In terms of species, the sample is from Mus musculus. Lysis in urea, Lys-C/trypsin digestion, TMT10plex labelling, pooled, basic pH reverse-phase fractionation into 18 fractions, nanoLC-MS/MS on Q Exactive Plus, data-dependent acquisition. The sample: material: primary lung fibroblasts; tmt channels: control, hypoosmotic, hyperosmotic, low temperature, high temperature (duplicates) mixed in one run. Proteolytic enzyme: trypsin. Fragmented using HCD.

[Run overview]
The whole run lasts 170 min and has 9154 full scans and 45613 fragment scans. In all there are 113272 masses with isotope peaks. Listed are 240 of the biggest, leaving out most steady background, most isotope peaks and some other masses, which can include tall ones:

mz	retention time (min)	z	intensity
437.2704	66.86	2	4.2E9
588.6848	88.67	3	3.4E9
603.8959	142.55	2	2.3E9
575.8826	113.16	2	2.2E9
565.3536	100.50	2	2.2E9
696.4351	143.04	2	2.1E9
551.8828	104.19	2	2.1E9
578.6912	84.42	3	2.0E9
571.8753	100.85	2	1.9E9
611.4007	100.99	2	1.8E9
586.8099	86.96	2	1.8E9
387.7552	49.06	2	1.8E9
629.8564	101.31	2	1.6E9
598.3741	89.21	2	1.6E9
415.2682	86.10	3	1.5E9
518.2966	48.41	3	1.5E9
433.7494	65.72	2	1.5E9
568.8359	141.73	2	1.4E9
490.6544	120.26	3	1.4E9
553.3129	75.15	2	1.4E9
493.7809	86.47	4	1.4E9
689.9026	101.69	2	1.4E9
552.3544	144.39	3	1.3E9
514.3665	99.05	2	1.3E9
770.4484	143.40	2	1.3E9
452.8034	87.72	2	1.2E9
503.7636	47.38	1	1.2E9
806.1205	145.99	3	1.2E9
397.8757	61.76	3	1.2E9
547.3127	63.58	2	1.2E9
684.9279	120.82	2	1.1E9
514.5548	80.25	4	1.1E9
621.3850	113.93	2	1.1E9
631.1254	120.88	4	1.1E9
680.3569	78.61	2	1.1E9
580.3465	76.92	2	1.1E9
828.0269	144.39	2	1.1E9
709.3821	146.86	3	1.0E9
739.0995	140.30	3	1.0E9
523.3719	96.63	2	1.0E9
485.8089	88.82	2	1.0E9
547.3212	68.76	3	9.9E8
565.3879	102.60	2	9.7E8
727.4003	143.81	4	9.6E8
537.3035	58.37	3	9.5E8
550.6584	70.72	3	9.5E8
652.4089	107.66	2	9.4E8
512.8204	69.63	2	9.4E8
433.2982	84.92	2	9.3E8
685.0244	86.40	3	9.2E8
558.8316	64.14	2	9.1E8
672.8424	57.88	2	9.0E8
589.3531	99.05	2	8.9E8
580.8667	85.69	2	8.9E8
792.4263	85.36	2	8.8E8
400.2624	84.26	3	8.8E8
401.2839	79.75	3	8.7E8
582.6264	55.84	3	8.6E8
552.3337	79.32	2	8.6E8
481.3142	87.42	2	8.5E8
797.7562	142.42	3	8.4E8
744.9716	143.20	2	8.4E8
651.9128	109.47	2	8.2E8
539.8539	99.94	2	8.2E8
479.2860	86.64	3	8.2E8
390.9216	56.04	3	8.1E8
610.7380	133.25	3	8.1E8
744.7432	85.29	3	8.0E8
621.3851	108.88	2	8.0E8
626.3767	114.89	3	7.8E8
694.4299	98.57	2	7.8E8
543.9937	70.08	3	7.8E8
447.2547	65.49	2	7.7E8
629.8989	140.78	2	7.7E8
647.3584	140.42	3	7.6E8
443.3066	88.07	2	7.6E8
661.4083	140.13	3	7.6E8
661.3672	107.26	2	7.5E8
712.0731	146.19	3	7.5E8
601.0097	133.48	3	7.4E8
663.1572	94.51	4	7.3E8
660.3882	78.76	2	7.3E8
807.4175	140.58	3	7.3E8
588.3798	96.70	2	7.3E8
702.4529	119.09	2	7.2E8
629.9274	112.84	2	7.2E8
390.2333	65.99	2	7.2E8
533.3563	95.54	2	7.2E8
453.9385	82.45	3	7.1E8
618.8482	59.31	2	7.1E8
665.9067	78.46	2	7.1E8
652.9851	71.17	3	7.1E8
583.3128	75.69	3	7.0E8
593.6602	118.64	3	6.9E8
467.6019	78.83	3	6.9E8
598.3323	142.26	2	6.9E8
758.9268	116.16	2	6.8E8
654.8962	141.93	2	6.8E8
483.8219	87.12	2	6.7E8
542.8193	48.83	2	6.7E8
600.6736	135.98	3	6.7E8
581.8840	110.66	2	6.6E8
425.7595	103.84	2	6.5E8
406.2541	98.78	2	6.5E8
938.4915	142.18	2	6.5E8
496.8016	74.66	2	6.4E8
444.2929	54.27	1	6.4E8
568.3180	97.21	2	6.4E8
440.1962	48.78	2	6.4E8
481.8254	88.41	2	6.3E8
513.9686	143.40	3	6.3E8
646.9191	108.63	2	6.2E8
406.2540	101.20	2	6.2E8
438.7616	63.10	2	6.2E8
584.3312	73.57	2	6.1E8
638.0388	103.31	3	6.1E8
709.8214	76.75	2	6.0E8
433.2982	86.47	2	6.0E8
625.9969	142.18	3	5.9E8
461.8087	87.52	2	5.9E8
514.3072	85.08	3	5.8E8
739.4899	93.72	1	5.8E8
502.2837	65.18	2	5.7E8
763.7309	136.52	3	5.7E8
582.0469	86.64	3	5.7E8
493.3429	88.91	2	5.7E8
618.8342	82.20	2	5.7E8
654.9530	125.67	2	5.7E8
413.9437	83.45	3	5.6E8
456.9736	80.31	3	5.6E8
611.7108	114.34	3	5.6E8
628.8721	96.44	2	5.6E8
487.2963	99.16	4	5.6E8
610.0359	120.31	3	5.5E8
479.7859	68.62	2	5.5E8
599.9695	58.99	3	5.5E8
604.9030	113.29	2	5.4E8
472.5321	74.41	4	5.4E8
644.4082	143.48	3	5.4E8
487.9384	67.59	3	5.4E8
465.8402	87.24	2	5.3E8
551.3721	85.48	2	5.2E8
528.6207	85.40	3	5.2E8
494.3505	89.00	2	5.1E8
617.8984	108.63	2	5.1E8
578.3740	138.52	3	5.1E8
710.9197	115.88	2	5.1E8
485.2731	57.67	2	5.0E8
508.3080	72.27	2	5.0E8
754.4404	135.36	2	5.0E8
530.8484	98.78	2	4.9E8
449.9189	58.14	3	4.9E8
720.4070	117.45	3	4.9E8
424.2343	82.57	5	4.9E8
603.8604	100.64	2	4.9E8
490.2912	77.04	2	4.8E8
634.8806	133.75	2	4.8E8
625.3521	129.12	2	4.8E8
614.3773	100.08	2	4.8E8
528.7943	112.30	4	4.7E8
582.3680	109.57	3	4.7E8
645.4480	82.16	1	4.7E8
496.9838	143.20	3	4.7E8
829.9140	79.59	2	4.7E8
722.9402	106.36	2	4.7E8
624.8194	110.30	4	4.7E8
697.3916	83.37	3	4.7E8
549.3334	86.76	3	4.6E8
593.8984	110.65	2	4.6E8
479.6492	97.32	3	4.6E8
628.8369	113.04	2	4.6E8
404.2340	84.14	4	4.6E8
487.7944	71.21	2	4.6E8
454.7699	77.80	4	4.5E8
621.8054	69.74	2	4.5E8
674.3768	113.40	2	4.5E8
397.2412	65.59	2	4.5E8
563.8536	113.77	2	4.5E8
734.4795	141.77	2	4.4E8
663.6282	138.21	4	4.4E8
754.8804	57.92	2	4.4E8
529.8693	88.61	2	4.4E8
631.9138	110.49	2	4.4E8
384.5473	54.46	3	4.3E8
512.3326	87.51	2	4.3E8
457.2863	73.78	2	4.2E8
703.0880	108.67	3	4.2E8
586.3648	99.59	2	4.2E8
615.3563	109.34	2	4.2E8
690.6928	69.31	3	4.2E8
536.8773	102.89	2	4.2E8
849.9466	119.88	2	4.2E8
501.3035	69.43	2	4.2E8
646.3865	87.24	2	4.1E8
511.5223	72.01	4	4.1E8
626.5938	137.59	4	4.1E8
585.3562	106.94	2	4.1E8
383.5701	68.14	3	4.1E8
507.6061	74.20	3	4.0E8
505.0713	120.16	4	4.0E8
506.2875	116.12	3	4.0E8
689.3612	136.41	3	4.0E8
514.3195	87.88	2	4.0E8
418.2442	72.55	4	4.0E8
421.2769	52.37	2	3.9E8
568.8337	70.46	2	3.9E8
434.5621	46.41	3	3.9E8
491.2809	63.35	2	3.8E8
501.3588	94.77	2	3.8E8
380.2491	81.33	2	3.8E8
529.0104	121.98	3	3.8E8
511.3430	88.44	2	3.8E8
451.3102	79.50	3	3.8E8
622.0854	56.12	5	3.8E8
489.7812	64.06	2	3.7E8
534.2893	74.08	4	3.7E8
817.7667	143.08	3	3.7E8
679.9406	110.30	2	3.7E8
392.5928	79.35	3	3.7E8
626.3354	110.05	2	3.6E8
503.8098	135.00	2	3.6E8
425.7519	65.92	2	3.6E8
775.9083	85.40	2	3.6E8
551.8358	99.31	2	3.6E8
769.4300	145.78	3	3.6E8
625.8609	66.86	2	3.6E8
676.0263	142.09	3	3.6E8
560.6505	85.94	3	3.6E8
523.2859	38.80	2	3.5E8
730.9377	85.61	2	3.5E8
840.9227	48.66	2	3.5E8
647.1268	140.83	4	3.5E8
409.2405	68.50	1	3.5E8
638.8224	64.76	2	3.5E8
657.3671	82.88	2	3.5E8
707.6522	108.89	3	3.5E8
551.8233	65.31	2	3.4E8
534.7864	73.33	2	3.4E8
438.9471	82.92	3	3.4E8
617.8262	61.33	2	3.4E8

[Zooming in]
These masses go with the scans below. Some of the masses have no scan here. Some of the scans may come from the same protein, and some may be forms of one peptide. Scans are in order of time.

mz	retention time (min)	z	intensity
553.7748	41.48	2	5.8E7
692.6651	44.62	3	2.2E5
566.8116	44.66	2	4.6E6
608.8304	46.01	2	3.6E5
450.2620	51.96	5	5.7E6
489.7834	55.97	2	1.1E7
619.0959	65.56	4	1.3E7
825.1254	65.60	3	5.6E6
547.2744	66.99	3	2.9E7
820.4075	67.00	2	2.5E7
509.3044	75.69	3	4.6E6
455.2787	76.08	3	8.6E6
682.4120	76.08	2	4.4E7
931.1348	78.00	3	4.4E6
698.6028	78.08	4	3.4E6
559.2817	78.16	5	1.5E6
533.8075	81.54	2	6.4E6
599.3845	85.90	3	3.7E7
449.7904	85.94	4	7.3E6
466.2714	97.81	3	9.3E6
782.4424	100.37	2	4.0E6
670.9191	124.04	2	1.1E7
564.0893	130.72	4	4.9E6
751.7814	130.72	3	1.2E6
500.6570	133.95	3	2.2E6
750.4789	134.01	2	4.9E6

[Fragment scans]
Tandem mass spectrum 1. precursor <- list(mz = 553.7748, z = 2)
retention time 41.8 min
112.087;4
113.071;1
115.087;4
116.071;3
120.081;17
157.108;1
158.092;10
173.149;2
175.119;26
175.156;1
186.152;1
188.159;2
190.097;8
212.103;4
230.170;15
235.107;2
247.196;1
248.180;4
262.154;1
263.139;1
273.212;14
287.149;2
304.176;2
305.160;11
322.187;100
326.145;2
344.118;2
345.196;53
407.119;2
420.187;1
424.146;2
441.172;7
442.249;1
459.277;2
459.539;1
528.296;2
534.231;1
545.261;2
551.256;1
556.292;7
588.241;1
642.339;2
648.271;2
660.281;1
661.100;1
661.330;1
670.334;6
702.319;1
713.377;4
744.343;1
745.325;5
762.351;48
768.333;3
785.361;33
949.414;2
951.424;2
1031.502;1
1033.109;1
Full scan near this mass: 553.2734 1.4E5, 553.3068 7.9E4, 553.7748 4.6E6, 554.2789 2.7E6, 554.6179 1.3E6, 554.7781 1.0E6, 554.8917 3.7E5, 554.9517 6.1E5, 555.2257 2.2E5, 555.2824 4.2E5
Labelled peaks: y1 +R = 175.119 | y2 +F = 322.187 | y4 +ND = 551.256 | y6 +PN = 762.351 | b1 +[TMT6plex]-D = 345.196 | b2 +P = 442.249 | b3 +N = 556.292 | b4 +N = 670.334 | b5 +D = 785.361 | y1-H2O = 157.108 | y1-NH3 = 158.092 | y2-H2O = 304.176 | y2-NH3 = 305.160 | y3-NH3 = 420.187 | y4-NH3 = 534.231 | y5-NH3 = 648.271 | y6-H2O = 744.343 | y6-NH3 = 745.325 | b5-NH3 = 768.333 | a3 = 528.296 | a4 = 642.339 | prec-NH3^2 = 545.261 | internal PN = 212.103 | internal PNN = 326.145 | internal NND = 344.118 | internal PNND = 441.172 | internal PNNDF = 588.241 | Imm-R-NH3 = 112.087 | Imm-F = 120.081 | cleaved tag = 230.170
Hits: {"[TMT6plex]-DPNNDFR": 0.99}

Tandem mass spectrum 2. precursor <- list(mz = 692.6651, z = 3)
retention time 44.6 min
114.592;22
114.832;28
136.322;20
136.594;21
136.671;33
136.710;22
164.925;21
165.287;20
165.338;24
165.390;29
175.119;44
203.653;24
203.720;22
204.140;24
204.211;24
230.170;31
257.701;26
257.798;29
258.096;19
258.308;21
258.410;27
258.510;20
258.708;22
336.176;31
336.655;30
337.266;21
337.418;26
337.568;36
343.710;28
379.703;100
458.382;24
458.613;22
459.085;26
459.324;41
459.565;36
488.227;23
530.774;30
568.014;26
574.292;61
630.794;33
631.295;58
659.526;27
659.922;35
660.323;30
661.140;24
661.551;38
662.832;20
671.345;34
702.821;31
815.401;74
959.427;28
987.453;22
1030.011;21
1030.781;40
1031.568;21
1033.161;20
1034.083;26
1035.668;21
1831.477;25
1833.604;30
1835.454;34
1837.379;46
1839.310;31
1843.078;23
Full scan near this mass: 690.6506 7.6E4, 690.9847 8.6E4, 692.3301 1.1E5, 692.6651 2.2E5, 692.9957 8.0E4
Labelled peaks: y1 +R = 175.119 | y6 = 574.292 | y7 +P = 671.345 | y7^2 = 336.176 | y9 +SG = 815.401 | y11 +GD = 987.453 | b5^2 = 379.703 | b7^2 +C[Carbamidomethyl]G = 488.227 | b10^2 +LGD = 630.794 | b12^2 +SG = 702.821 | cleaved tag = 230.170 | b10^2 iso1 = 631.295
Hits: {"[TMT6plex]-AREGDC[Carbamidomethyl]GLGDSGPPGTSGR at M+1": 0.85, "another sequence or form": 0.15}

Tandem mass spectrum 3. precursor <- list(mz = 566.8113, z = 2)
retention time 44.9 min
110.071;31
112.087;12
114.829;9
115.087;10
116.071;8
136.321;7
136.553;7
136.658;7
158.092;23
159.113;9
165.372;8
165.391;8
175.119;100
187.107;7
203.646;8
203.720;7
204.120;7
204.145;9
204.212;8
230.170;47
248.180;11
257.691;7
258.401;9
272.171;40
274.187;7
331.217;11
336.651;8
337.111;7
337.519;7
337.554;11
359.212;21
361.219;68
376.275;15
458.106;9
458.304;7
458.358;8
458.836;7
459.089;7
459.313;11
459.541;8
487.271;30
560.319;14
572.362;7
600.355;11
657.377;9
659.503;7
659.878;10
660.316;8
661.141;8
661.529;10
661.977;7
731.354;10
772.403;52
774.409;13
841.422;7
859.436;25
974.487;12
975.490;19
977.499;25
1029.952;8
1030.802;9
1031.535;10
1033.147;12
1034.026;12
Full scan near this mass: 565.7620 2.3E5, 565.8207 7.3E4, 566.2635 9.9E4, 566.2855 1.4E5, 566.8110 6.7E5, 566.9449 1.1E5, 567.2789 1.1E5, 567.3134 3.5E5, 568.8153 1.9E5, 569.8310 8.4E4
Labelled peaks: y1 +R = 175.119 | y2 +V = 274.187 | y3 +S = 361.219 | y7 = 774.409 | b1 +[TMT6plex]-E = 359.212 | b2 +Q = 487.271 | b3 +I = 600.355 | b4 +G = 657.377 | b5 +D = 772.403 | b6 +S = 859.436 | y1-NH3 = 158.092 | b6-H2O = 841.422 | a1 = 331.217 | a3 = 572.362 | internal SV-CO = 159.113 | internal SV = 187.107 | Imm-R-NH3 = 112.087 | cleaved tag = 230.170
Hits: {"[TMT6plex]-EQIGDSVR": 0.99}

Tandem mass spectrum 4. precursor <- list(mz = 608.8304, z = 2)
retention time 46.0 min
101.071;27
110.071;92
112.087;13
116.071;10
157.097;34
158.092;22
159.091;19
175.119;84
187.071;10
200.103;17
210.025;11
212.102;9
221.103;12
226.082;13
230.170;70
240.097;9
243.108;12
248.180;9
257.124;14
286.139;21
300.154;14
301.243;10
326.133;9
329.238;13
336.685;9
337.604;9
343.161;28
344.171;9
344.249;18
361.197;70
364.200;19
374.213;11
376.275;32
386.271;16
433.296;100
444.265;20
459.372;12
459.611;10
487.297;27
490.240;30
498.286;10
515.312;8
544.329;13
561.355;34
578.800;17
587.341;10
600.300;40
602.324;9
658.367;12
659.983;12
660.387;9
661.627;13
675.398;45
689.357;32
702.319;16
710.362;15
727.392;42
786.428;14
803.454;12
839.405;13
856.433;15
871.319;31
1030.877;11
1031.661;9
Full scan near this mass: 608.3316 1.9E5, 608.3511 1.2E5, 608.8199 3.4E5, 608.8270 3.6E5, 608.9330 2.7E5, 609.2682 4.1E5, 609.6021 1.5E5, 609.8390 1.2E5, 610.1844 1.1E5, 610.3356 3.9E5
Labelled peaks: y1 +K[TMT6plex] = 376.275 | y2 +G = 433.296 | y3 +Q = 561.355 | y4 +N = 675.398 | y5 +Q = 803.454 | b2 +GV = 157.097 | b3 +E = 286.139 | b4 +G = 343.161 | y3-NH3 = 544.329 | y4-NH3 = 658.367 | y5-NH3 = 786.428 | internal GAQ = 257.124 | Imm-Q = 101.071 | cleaved tag = 230.170
Hits: {"GVEGAQNQGK[TMT6plex]": 0.90}

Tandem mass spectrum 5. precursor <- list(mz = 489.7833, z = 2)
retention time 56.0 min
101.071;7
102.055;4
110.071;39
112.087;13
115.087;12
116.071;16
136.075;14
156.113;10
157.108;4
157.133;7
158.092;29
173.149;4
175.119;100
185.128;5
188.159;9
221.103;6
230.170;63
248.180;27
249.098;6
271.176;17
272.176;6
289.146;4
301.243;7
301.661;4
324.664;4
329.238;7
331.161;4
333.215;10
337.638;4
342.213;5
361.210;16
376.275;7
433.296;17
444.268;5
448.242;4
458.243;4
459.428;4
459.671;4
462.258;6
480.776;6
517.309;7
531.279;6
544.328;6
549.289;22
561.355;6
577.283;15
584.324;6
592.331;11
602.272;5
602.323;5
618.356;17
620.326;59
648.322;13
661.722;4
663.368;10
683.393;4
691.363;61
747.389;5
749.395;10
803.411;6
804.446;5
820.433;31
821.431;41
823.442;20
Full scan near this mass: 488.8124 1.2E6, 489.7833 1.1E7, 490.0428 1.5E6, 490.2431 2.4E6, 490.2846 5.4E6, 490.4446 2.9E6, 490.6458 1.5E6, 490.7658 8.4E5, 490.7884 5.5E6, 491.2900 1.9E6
Labelled peaks: y1 +R = 175.119 | y5 = 517.309 | y6 +T = 618.356 | b1 +[TMT6plex]-M = 361.210 | b2 +T = 462.258 | b3 +S = 549.289 | b4 +A = 620.326 | b5 +A = 691.363 | b6 +L = 804.446 | y1-H2O = 157.108 | y1-NH3 = 158.092 | y2-NH3 = 271.176 | y3-NH3 = 342.213 | b3-H2O = 531.279 | a1 = 333.215 | a4 = 592.331 | a5 = 663.368 | prec-H2O^2 = 480.776 | internal AL-CO = 157.133 | internal AL = 185.128 | internal TSAA = 331.161 | Imm-R-NH3 = 112.087 | cleaved tag = 230.170
Hits: {"[TMT6plex]-MTSAALR": 0.99}

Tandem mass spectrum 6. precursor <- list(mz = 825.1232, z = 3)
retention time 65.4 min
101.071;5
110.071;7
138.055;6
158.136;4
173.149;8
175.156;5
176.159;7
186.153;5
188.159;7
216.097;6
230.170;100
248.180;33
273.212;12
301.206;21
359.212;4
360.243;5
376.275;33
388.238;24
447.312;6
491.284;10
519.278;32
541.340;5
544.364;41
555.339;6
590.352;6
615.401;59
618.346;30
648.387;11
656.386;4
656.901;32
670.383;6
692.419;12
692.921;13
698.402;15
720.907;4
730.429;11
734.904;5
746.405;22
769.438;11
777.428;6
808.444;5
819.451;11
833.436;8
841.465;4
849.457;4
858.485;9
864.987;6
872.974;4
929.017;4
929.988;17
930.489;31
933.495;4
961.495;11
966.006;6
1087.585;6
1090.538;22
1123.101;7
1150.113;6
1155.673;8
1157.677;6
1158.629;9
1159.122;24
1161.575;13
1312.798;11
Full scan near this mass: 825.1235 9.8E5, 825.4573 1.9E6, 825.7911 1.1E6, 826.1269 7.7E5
Labelled peaks: y1 +K[TMT6plex] = 376.275 | y2 +A = 447.312 | y3 +P = 544.364 | y4 +A = 615.401 | y5 +D = 730.429 | y6 +Q = 858.485 | y8 +PK[TMT6plex] = 1312.798 | y8^2 = 656.901 | y9^2 +A = 692.419 | b1 +[TMT6plex]-A = 301.206 | b2 +S = 388.238 | b3 +M = 519.278 | b4 +V = 618.346 | b5 +Q = 746.405 | b6 +S = 833.436 | b7 +Q = 961.495 | b8 +E = 1090.538 | b9 +A = 1161.575 | b11^2 +PK[TMT6plex] = 808.444 | b13^2 +QD = 929.988 | y6-NH3 = 841.465 | y8-NH3^2 = 648.387 | a1 = 273.212 | a2 = 360.243 | a3 = 491.284 | a4 = 590.352 | a7 = 933.495 | prec-NH3^3 = 819.451 | internal QS = 216.097 | internal PK[TMT6plex]QD = 698.402 | internal PK[TMT6plex]QDA = 769.438 | Imm-Q = 101.071 | cleaved tag = 230.170 | y9^2 iso1 = 692.921 | b13^2 iso1 = 930.489
Hits: {"[TMT6plex]-ASMVQSQEAPK[TMT6plex]QDAPAK[TMT6plex]": 0.99}

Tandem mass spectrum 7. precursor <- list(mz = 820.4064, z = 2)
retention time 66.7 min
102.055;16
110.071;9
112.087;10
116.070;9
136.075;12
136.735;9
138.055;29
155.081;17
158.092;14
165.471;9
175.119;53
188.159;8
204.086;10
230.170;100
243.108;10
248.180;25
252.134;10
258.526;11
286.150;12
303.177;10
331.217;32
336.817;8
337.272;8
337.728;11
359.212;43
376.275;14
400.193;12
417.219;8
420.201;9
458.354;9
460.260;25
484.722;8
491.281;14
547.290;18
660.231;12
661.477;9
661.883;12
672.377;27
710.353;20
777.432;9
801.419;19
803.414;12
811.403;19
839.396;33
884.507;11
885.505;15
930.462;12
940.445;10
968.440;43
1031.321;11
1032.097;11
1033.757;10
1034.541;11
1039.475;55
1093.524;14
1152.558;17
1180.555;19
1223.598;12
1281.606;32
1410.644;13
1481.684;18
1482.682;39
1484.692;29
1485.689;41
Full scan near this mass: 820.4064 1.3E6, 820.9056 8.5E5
Labelled peaks: y1 +R = 175.119 | y2 +Q = 303.177 | y3 +N = 417.219 | y6 +ALA = 672.377 | y7 +E = 801.419 | y8 +E = 930.462 | y9 +Y = 1093.524 | y10 +S = 1180.555 | y11 +T = 1281.606 | b1 +[TMT6plex]-E = 359.212 | b2 +T = 460.260 | b3 +S = 547.290 | b4 +Y = 710.353 | b5 +E = 839.396 | b6 +E = 968.440 | b7 +A = 1039.475 | b8 +L = 1152.558 | b9 +A = 1223.598 | y1-NH3 = 158.092 | y2-NH3 = 286.150 | y3-NH3 = 400.193 | a1 = 331.217 | a6 = 940.445 | prec-H2O^2 = 811.403 | internal NQ = 243.108 | Imm-E = 102.055 | Imm-R-NH3 = 112.087 | Imm-Y = 136.075 | cleaved tag = 230.170
Hits: {"[TMT6plex]-ETSYEEALANQR": 0.99}

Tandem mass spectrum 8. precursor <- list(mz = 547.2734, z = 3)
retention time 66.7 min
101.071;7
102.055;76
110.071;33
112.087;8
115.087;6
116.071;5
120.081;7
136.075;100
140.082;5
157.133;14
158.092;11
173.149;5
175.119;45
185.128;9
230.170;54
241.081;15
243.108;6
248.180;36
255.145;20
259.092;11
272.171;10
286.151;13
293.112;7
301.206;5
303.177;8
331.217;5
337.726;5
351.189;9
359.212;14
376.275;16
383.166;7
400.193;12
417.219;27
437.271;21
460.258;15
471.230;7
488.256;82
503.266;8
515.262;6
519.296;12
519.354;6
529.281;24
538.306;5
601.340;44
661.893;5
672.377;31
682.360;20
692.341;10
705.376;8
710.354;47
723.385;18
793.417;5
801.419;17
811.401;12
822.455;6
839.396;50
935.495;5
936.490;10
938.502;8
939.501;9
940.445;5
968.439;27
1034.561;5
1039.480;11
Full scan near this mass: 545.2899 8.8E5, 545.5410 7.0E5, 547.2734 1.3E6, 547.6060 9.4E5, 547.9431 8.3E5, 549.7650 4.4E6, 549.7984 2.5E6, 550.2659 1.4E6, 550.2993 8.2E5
Same neutral mass as scan 7, at another charge and at about the same time. Recurring here: scan 7's b5, b6, b7, y1, y2, y3, y6 and y7.
Labelled peaks: y1 +R = 175.119 | y2 +Q = 303.177 | y3 +N = 417.219 | y4 +A = 488.256 | y5 +L = 601.340 | y6 +A = 672.377 | y7 +E = 801.419 | b1 +[TMT6plex]-E = 359.212 | b2 +T = 460.258 | b4 +SY = 710.354 | b5 +E = 839.396 | b6 +E = 968.439 | b7 +A = 1039.480 | y1-NH3 = 158.092 | y2-NH3 = 286.151 | y3-NH3 = 400.193 | y4-NH3 = 471.230 | b3-H2O = 529.281 | b4-H2O = 692.341 | a1 = 331.217 | a3 = 519.296 | a4 = 682.360 | a5 = 811.401 | a6 = 940.445 | internal AL-CO = 157.133 | internal AL = 185.128 | internal EE-H2O = 241.081 | internal NQ = 243.108 | internal EE = 259.092 | internal YE = 293.112 | Imm-Q = 101.071 | Imm-E = 102.055 | Imm-R-NH3 = 112.087 | Imm-Y = 136.075 | cleaved tag = 230.170
Hits: {"[TMT6plex]-ETSYEEALANQR": 0.99}

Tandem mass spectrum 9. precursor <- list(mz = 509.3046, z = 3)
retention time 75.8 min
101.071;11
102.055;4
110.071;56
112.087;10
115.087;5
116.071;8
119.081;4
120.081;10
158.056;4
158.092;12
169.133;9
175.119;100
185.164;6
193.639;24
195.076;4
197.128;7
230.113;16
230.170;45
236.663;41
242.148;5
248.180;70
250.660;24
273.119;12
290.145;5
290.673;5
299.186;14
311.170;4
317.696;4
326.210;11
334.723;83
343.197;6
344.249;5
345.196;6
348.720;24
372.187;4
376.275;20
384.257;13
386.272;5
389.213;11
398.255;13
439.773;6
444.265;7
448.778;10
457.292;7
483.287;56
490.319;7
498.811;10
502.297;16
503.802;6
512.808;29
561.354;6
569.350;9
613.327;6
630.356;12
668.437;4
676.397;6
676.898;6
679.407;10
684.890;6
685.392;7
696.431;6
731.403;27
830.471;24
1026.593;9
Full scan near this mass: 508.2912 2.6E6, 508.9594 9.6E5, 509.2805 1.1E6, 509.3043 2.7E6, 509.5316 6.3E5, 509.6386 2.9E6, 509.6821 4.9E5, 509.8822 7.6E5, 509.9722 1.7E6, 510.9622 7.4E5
Labelled peaks: y1 +R = 175.119 | y2 +D = 290.145 | y3 +V = 389.213 | y4 +L = 502.297 | y5 +Q = 630.356 | y6 +T = 731.403 | y7 +V = 830.471 | y9 +PV = 1026.593 | b1 +[TMT6plex]-R = 386.272 | b1^2 = 193.639 | b2^2 +N = 250.660 | b3^2 +P = 299.186 | b4 +V = 696.431 | b4^2 = 348.720 | b5^2 +V = 398.255 | b6^2 +T = 448.778 | b7^2 +Q = 512.808 | b8^2 +L = 569.350 | b10^2 +VD = 676.397 | y1-NH3 = 158.092 | y2-NH3 = 273.119 | y3-NH3 = 372.187 | y5-NH3 = 613.327 | b2-NH3 = 483.287 | b2-NH3^2 = 242.148 | b3-NH3^2 = 290.673 | b4-NH3 = 679.407 | b6-H2O^2 = 439.773 | b7-H2O^2 = 503.802 | a4 = 668.437 | internal PV-CO = 169.133 | internal PV = 197.128 | internal TQ = 230.113 | internal NPV = 311.170 | internal TQL = 343.197 | Imm-Q = 101.071 | Imm-R-NH3 = 112.087 | cleaved tag = 230.170 | b10^2 iso1 = 676.898
Hits: {"[TMT6plex]-RNPVVTQLVDR": 0.99}

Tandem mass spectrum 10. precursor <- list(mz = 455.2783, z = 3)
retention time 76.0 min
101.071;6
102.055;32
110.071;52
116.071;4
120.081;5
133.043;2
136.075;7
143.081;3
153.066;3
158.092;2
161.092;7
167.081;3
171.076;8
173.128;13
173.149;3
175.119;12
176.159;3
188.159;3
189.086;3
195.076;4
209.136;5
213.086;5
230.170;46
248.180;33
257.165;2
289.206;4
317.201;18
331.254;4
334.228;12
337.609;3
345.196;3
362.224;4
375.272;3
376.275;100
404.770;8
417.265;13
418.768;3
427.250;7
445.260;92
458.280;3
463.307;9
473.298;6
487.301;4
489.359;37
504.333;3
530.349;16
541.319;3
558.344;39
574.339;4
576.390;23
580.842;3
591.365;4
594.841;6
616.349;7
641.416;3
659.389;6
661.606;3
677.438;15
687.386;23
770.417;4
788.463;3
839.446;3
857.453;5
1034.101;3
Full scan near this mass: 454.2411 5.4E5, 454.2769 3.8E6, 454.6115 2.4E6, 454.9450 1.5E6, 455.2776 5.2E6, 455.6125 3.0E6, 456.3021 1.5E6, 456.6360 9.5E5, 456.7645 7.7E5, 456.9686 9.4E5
Labelled peaks: y1 +K[TMT6plex] = 376.275 | y2 +L = 489.359 | y3 +S = 576.390 | y4 +T = 677.438 | b1 +[TMT6plex]-S = 317.201 | b2 +Q = 445.260 | b3 +L = 558.344 | b4 +E = 687.386 | y5-H2O = 788.463 | b2-H2O = 427.250 | b3-NH3 = 541.319 | b5-H2O = 770.417 | b6-H2O = 857.453 | a1 = 289.206 | a2 = 417.265 | a3 = 530.349 | a4 = 659.389 | internal TS-CO = 161.092 | internal TS-H2O = 171.076 | internal TS = 189.086 | Imm-Q = 101.071 | Imm-E = 102.055 | cleaved tag = 230.170
Hits: {"[TMT6plex]-SQLETSLK[TMT6plex]": 0.99}

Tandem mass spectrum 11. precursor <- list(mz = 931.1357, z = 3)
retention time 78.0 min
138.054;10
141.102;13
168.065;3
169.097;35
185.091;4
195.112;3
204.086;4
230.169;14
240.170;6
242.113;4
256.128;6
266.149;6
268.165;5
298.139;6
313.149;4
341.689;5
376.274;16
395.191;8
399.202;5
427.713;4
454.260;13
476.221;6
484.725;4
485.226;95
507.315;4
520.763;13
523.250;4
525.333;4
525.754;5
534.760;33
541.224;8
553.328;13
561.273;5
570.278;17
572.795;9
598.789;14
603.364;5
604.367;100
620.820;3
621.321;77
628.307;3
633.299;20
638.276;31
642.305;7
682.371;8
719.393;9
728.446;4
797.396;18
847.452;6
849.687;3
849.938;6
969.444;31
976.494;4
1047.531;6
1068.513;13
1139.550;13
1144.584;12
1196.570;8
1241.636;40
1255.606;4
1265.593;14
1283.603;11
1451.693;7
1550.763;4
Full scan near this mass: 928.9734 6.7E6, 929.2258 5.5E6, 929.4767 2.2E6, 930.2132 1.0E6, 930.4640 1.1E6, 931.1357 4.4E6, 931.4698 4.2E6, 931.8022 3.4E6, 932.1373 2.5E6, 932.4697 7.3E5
Labelled peaks: y1 +K[TMT6plex] = 376.274 | y2 +M = 507.315 | y3 +P = 604.367 | y4 +D = 719.393 | y5 +Q = 847.452 | y6 +E = 976.494 | y7 +A = 1047.531 | y8 +P = 1144.584 | y8^2 = 572.795 | y9 +P = 1241.636 | y9^2 = 621.321 | b2 +[TMT6plex]-SH = 454.260 | b3 +V = 553.328 | b4 +E = 682.371 | b4^2 = 341.689 | b5 +D = 797.396 | b5^2 = 399.202 | b6^2 +G = 427.713 | b7 +D = 969.444 | b7^2 = 485.226 | b8 +V = 1068.513 | b8^2 = 534.760 | b9 +A = 1139.550 | b9^2 = 570.278 | b10 +G = 1196.570 | b10^2 = 598.789 | b11 +S = 1283.603 | b11^2 = 642.305 | b13 +PA = 1451.693 | b14 +V = 1550.763 | b3-H2O^2 = 268.165 | b7-H2O^2 = 476.221 | b8-H2O^2 = 525.754 | b9-H2O^2 = 561.273 | b11-H2O = 1265.593 | b11-H2O^2 = 633.299 | a3 = 525.333 | a11 = 1255.606 | internal PA-CO = 141.102 | internal PA = 169.097 | internal SP = 185.091 | internal PP = 195.112 | internal GSP = 242.113 | internal SPA = 256.128 | internal PPA = 266.149 | internal PAE = 298.139 | internal AGSP = 313.149 | internal PPAE = 395.191 | internal PPAEQ = 523.250 | internal PAEQD = 541.224 | internal PPAEQD = 638.276 | cleaved tag = 230.169
Hits: {"[TMT6plex]-SHVEDGDVAGSPAVPPAEQDPMK[TMT6plex]": 0.99}

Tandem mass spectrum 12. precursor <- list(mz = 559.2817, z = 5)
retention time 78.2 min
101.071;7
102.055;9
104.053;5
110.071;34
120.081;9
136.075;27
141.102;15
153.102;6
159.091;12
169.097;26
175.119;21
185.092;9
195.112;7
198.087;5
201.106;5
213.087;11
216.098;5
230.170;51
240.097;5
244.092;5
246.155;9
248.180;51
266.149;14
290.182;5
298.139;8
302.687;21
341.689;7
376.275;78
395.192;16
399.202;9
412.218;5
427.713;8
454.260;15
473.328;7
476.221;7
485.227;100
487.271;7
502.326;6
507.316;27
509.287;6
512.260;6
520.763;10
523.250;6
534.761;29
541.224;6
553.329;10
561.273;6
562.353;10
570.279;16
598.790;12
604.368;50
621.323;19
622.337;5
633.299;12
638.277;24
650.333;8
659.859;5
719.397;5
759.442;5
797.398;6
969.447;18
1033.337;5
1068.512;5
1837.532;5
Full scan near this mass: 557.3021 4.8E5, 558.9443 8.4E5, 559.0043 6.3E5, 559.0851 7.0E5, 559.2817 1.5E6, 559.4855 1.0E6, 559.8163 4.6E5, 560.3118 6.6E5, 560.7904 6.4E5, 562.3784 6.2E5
Labelled peaks: y1 +K[TMT6plex] = 376.275 | y2 +M = 507.316 | y3 +P = 604.368 | y3^2 = 302.687 | y4 +D = 719.397 | y9^2 = 621.323 | b2 +[TMT6plex]-SH = 454.260 | b3 +V = 553.329 | b4^2 +E = 341.689 | b5 +D = 797.398 | b5^2 = 399.202 | b6^2 +G = 427.713 | b7 +D = 969.447 | b7^2 = 485.227 | b8 +V = 1068.512 | b8^2 = 534.761 | b9^2 +A = 570.279 | b10^2 +G = 598.790 | b7-H2O^2 = 476.221 | b9-H2O^2 = 561.273 | b11-H2O^2 = 633.299 | internal PA-CO = 141.102 | internal PA = 169.097 | internal SP = 185.092 | internal PP = 195.112 | internal AGS-H2O = 198.087 | internal DP = 213.087 | internal AGS = 216.098 | internal QD = 244.092 | internal PPA = 266.149 | internal PAE = 298.139 | internal PPAE = 395.192 | internal PPAEQ = 523.250 | internal PAEQD = 541.224 | internal PPAEQD = 638.277 | Imm-Q = 101.071 | Imm-E = 102.055 | Imm-M = 104.053 | Imm-H = 110.071 | cleaved tag = 230.170
Hits: {"[TMT6plex]-SHVEDGDVAGSPAVPPAEQDPMK[TMT6plex] at M+1": 0.95}

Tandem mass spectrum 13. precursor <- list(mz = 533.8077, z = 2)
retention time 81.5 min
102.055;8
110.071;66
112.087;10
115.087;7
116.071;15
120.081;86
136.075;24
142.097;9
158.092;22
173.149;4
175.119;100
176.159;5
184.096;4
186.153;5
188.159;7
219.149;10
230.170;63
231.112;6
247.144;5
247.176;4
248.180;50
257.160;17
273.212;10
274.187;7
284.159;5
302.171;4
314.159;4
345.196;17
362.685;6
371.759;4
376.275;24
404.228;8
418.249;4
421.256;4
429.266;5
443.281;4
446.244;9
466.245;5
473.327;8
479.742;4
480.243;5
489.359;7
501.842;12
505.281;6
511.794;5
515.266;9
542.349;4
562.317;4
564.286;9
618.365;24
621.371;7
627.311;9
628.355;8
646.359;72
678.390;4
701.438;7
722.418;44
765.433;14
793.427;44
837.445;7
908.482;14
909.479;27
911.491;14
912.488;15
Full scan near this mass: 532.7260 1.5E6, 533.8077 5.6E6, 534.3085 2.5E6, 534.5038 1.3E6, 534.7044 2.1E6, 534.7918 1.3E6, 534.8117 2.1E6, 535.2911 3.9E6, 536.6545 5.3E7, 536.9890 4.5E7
Labelled peaks: y1 +R = 175.119 | y2 +V = 274.187 | y3 +F = 421.256 | y5 +SL = 621.371 | y6 +T = 722.418 | b1 +[TMT6plex]-D = 345.196 | b2 +T = 446.244 | b4 +SL = 646.359 | b5 +F = 793.427 | y1-NH3 = 158.092 | y2-NH3 = 257.160 | y3-NH3 = 404.228 | b3-H2O = 515.266 | b4-H2O = 628.355 | a2 = 418.249 | a3 = 505.281 | a4 = 618.365 | a5 = 765.433 | internal FV-CO = 219.149 | internal FV = 247.144 | internal TSL-H2O = 284.159 | internal TSL = 302.171 | Imm-R-NH3 = 112.087 | Imm-F = 120.081 | cleaved tag = 230.170
Hits: {"[TMT6plex]-DTSLFVR": 0.95}

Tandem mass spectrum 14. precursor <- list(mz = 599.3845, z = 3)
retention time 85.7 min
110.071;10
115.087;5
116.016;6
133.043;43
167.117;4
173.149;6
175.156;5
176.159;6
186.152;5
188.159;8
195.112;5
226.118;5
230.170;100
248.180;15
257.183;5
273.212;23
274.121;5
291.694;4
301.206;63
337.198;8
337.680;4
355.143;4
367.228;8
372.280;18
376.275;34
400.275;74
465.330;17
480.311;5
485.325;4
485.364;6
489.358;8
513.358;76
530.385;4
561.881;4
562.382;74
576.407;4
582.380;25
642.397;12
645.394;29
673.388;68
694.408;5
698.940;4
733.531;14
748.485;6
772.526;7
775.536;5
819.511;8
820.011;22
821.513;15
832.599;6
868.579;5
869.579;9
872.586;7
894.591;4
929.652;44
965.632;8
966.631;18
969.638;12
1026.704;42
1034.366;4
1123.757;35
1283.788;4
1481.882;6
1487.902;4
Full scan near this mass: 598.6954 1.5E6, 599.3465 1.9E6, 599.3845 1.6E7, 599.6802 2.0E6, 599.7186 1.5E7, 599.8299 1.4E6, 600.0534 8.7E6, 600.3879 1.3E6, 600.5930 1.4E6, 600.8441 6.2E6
Labelled peaks: y1 +K[TMT6plex] = 376.275 | y2 +K[TMT6plex] = 733.531 | y3 +V = 832.599 | y4 +P = 929.652 | y4^2 = 465.330 | y5 +P = 1026.704 | y6 +P = 1123.757 | y6^2 = 562.382 | y7 +C[Carbamidomethyl] = 1283.788 | y7^2 = 642.397 | y8^2 +L = 698.940 | b1 +[TMT6plex]-A = 301.206 | b2 +V = 400.275 | b3 +L = 513.358 | b4 +C[Carbamidomethyl] = 673.388 | a1 = 273.212 | a2 = 372.280 | a3 = 485.364 | a4 = 645.394 | internal PP-CO = 167.117 | internal PP = 195.112 | internal LC[Carbamidomethyl] = 274.121 | internal C[Carbamidomethyl]PP = 355.143 | internal PPPVK[TMT6plex] = 748.485 | Imm-C(cam) = 133.043 | cleaved tag = 230.170
Hits: {"[TMT6plex]-AVLC[Carbamidomethyl]PPPVK[TMT6plex]K[TMT6plex]": 0.99}

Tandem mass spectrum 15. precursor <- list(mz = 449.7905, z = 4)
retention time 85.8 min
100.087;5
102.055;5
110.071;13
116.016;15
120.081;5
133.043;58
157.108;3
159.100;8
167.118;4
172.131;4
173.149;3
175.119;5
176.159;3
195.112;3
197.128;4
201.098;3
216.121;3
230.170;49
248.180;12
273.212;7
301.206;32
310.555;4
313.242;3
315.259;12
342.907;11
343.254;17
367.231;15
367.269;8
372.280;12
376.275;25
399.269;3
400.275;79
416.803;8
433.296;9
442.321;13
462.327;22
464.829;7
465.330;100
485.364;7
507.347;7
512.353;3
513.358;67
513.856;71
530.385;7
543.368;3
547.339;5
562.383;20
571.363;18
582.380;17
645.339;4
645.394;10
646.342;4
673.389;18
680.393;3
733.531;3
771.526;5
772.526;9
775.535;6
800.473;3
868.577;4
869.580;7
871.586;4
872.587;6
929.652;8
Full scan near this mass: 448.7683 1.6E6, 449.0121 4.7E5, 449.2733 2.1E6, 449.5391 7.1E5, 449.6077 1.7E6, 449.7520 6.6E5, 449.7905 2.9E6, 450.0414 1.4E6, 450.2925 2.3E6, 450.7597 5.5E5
Same neutral mass as scan 14, at another charge and at about the same time. The peaks in common include scan 14's b2, b3, b4, y1, y2, y4, y4^2 and y6^2.
Labelled peaks: y1 +K[TMT6plex] = 376.275 | y2 +K[TMT6plex] = 733.531 | y2^2 = 367.269 | y3^2 +V = 416.803 | y4 +P = 929.652 | y4^2 = 465.330 | y4^3 = 310.555 | y5^2 +P = 513.856 | y5^3 = 342.907 | y6^2 +P = 562.383 | b1 +[TMT6plex]-A = 301.206 | b2 +V = 400.275 | b3 +L = 513.358 | b4 +C[Carbamidomethyl] = 673.389 | a1 = 273.212 | a2 = 372.280 | a3 = 485.364 | a4 = 645.394 | internal PP-CO = 167.118 | internal PP = 195.112 | internal PV = 197.128 | Imm-C(cam) = 133.043 | cleaved tag = 230.170
Hits: {"[TMT6plex]-AVLC[Carbamidomethyl]PPPVK[TMT6plex]K[TMT6plex]": 0.99}

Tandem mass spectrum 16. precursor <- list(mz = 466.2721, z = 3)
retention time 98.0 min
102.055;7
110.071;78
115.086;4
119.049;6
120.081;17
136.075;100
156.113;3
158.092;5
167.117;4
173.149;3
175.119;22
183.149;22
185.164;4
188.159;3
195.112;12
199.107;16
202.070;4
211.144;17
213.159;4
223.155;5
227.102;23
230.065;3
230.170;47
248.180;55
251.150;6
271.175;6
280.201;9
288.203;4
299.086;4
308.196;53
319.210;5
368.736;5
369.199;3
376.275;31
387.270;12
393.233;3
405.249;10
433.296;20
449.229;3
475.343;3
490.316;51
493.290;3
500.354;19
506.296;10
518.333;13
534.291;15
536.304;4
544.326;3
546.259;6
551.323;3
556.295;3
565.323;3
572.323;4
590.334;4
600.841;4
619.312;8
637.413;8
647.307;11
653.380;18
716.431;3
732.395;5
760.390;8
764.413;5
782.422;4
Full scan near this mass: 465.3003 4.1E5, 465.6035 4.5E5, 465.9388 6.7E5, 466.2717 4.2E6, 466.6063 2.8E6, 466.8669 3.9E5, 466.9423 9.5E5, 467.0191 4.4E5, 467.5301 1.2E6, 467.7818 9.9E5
Labelled peaks: y1 +R = 175.119 | y2 +I = 288.203 | y3 +V = 387.270 | y4 +L = 500.354 | y5^2 +D = 308.196 | b5 = 653.380 | b6 +E = 782.422 | b7^2 +D = 449.229 | y1-NH3 = 158.092 | y2-NH3 = 271.175 | b6-H2O = 764.413 | Imm-E = 102.055
Hits: {"[Acetyl]-QRLRGEDLVIR": 0.75, "another sequence or form": 0.25}

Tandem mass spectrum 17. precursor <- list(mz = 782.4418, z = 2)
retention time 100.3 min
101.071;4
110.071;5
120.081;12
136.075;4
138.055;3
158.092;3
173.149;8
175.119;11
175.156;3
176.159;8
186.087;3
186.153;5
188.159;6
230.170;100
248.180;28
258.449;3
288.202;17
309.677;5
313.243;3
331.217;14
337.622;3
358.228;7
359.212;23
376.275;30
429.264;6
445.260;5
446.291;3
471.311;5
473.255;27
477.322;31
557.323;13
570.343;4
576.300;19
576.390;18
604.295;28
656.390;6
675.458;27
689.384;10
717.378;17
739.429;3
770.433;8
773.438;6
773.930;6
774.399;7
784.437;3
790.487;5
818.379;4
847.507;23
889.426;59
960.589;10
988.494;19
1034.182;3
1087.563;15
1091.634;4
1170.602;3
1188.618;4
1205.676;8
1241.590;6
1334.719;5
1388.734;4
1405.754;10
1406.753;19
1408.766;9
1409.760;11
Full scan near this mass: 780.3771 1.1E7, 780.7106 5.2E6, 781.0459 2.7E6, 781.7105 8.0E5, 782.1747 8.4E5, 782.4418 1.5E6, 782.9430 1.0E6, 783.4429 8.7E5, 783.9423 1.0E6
Labelled peaks: y1 +K[TMT6plex] = 376.275 | y2 +T = 477.322 | y3 +V = 576.390 | y4 +V = 675.458 | y5 +D = 790.487 | y6 +G = 847.507 | y7 +L = 960.589 | y8 +M = 1091.634 | y9 +N = 1205.676 | b1 +[TMT6plex]-E = 359.212 | b2 +N = 473.255 | b3 +M = 604.295 | b4 +L = 717.378 | b5 +G = 774.399 | b6 +D = 889.426 | b7 +V = 988.494 | b8 +V = 1087.563 | b9 +T = 1188.618 | b9-H2O = 1170.602 | a1 = 331.217 | a2 = 445.260 | a3 = 576.300 | a4 = 689.384 | prec-H2O^2 = 773.438 | prec-NH3^2 = 773.930 | cleaved tag = 230.170
Hits: {"[TMT6plex]-ENMLGDVVTK[TMT6plex]": 0.99}

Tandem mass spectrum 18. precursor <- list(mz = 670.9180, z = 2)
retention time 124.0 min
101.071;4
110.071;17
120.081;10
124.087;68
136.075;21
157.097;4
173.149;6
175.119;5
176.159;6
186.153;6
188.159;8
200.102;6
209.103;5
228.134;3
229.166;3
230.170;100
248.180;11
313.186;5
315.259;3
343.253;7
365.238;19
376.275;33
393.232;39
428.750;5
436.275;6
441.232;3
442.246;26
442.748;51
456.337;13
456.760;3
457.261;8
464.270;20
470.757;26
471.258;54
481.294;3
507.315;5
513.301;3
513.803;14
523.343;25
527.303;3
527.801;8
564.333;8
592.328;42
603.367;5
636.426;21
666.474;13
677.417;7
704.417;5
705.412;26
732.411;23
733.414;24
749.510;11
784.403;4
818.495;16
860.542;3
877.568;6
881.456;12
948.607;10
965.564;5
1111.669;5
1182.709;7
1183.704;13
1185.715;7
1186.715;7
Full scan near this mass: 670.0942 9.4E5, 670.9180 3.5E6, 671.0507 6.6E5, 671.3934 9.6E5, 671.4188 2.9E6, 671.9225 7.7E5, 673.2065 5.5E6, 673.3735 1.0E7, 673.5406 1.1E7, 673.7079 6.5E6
Labelled peaks: y1 +K[TMT6plex] = 376.275 | y2 +F = 523.343 | y3 +L = 636.426 | y4 +I = 749.510 | y5 +Q = 877.568 | y6 +A = 948.607 | b1 +[TMT6plex]-Y = 393.232 | b2 +A = 464.270 | b3 +Q = 592.328 | b4 +I = 705.412 | b5 +L = 818.495 | b6 +F = 965.564 | y5-NH3 = 860.542 | a1 = 365.238 | a2 = 436.275 | a3 = 564.333 | a4 = 677.417 | internal AQI = 313.186 | Imm-Q = 101.071 | Imm-F = 120.081 | Imm-Y = 136.075 | cleaved tag = 230.170
Hits: {"[TMT6plex]-YAQILFK[TMT6plex]": 0.99}

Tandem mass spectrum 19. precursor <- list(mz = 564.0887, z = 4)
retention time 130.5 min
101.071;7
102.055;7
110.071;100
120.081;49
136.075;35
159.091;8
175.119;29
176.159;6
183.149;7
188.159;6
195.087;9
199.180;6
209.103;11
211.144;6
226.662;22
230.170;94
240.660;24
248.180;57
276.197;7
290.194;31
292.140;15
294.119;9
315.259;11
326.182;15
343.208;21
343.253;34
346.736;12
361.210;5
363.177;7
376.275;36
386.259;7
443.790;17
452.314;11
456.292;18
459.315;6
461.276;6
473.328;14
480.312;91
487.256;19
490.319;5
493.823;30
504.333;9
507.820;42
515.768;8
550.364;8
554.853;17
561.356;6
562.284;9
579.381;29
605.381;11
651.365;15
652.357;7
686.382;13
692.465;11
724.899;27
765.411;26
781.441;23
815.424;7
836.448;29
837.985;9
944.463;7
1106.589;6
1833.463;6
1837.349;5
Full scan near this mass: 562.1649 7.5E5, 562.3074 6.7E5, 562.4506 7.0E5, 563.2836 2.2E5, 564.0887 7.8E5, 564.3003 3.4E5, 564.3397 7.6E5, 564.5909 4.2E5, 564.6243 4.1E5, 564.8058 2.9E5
Labelled peaks: y1 +R = 175.119 | y3 +PA = 343.208 | y4 +I = 456.292 | y6 +TE = 686.382 | y7 +E = 815.424 | y8 +E = 944.463 | y9^2 +K[TMT6plex] = 651.365 | y10^2 +F = 724.899 | y11^2 +L = 781.441 | y12^2 +L = 837.985 | b1 +[TMT6plex]-L = 343.253 | b2 +H = 480.312 | b2^2 = 240.660 | b3 +V = 579.381 | b3^2 = 290.194 | b4 +L = 692.465 | b4^2 = 346.736 | y3-NH3 = 326.182 | a1 = 315.259 | a2 = 452.314 | internal IP-CO = 183.149 | internal IP = 211.144 | Imm-E = 102.055 | Imm-H = 110.071 | Imm-F = 120.081 | cleaved tag = 230.170
Hits: {"[TMT6plex]-LHVLLFK[TMT6plex]EETEIPAR": 0.99}

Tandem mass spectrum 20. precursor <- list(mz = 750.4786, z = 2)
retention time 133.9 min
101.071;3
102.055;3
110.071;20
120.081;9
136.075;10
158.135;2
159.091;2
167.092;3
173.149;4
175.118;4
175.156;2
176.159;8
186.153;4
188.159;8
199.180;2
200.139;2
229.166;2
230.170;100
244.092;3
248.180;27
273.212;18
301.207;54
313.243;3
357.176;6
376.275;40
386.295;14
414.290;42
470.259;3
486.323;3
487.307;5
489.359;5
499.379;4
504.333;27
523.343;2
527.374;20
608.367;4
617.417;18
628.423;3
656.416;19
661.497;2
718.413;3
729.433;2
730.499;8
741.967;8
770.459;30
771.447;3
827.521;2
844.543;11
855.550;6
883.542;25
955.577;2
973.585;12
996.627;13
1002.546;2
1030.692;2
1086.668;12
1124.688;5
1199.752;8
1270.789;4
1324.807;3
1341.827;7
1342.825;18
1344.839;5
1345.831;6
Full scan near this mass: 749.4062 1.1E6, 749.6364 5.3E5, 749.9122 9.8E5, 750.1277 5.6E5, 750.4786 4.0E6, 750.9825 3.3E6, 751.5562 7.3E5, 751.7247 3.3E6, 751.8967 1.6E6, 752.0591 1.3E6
Labelled peaks: y1 +K[TMT6plex] = 376.275 | y2 +Q = 504.333 | y3 +I = 617.417 | y4 +L = 730.499 | y5 +N = 844.543 | y6 +E = 973.585 | y7 +I = 1086.668 | y8 +I = 1199.752 | b1 +[TMT6plex]-A = 301.207 | b2 +I = 414.290 | b3 +I = 527.374 | b4 +E = 656.416 | b5 +N = 770.459 | b6 +L = 883.542 | b7 +I = 996.627 | b8 +Q = 1124.688 | y2-H2O = 486.323 | y5-NH3 = 827.521 | y6-H2O = 955.577 | a1 = 273.212 | a2 = 386.295 | a3 = 499.379 | a4 = 628.423 | a6 = 855.550 | prec-NH3^2 = 741.967 | internal EN = 244.092 | internal IEN = 357.176 | internal IIEN = 470.259 | Imm-Q = 101.071 | Imm-E = 102.055 | cleaved tag = 230.170
Hits: {"[TMT6plex]-AIIENLIQK[TMT6plex]": 0.99}

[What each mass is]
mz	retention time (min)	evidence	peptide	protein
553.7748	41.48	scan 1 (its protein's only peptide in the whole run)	[TMT6plex]-DPNNDFR	Txndc17 (rests on one peptide)
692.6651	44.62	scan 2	[TMT6plex]-AREGDC[Carbamidomethyl]GLGDSGPPGTSGR at M+1	Cpd
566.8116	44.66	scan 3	[TMT6plex]-EQIGDSVR	Ifnar2
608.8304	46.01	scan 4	GVEGAQNQGK[TMT6plex]	Rrbp1
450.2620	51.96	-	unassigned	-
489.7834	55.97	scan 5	[TMT6plex]-MTSAALR	Akr7a2
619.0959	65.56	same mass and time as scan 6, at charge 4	[TMT6plex]-ASMVQSQEAPK[TMT6plex]QDAPAK[TMT6plex]	Rrbp1
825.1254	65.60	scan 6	[TMT6plex]-ASMVQSQEAPK[TMT6plex]QDAPAK[TMT6plex]	Rrbp1
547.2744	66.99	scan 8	[TMT6plex]-ETSYEEALANQR	Rrbp1
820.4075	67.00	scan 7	[TMT6plex]-ETSYEEALANQR	Rrbp1
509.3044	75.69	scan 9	[TMT6plex]-RNPVVTQLVDR	Cpd
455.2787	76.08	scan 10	[TMT6plex]-SQLETSLK[TMT6plex]	Akr7a2
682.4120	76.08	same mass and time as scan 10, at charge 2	[TMT6plex]-SQLETSLK[TMT6plex]	Akr7a2
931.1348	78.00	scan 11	[TMT6plex]-SHVEDGDVAGSPAVPPAEQDPMK[TMT6plex]	Rrbp1
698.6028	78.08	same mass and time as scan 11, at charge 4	[TMT6plex]-SHVEDGDVAGSPAVPPAEQDPMK[TMT6plex]	Rrbp1
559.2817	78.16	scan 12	[TMT6plex]-SHVEDGDVAGSPAVPPAEQDPMK[TMT6plex] at M+1	Rrbp1
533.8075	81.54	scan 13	[TMT6plex]-DTSLFVR	Samd9l
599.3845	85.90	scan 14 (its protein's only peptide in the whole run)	[TMT6plex]-AVLC[Carbamidomethyl]PPPVK[TMT6plex]K[TMT6plex]	Rac1 (or a close relative) (rests on one peptide)
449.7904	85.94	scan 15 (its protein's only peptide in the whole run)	[TMT6plex]-AVLC[Carbamidomethyl]PPPVK[TMT6plex]K[TMT6plex]	Rac1 (or a close relative) (rests on one peptide)
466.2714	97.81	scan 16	[Acetyl]-QRLRGEDLVIR (uncertain)	Sass6, if the peptide is right
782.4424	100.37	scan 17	[TMT6plex]-ENMLGDVVTK[TMT6plex]	Samd9l
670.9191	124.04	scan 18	[TMT6plex]-YAQILFK[TMT6plex]	Samd9l
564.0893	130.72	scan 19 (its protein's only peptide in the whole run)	[TMT6plex]-LHVLLFK[TMT6plex]EETEIPAR	Cavin3 (rests on one peptide)
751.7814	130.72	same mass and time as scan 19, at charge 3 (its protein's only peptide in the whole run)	[TMT6plex]-LHVLLFK[TMT6plex]EETEIPAR	Cavin3 (rests on one peptide)
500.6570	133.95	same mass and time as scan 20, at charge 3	[TMT6plex]-AIIENLIQK[TMT6plex]	Cpd
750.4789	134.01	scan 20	[TMT6plex]-AIIENLIQK[TMT6plex]	Cpd

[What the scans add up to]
- Scans 2, 9 and 20: 3 peptides of Carboxypeptidase D (Cpd, O89001). These scans cover residues 189-207, 1014-1024 and 1075-1083 of its 1377 residues.
- Scans 4, 6, 7, 8, 11 and 12: 4 peptides of Ribosome-binding protein 1 (Rrbp1, Q99PL5). These scans cover residues 35-46, 381-390, 813-829 and 1462-1484 of its 1605 residues.
- Scans 5 and 10: 2 peptides of Aflatoxin B1 aldehyde reductase member 2 (Akr7a2, Q8CG76). These scans cover residues 129-136 and 299-305 of its 367 residues.
- Scans 13, 17 and 18: 3 peptides of Sterile alpha motif domain-containing protein 9-like (Samd9l, Q69Z37). These scans cover residues 33-39, 135-144 and 334-340 of its 1561 residues.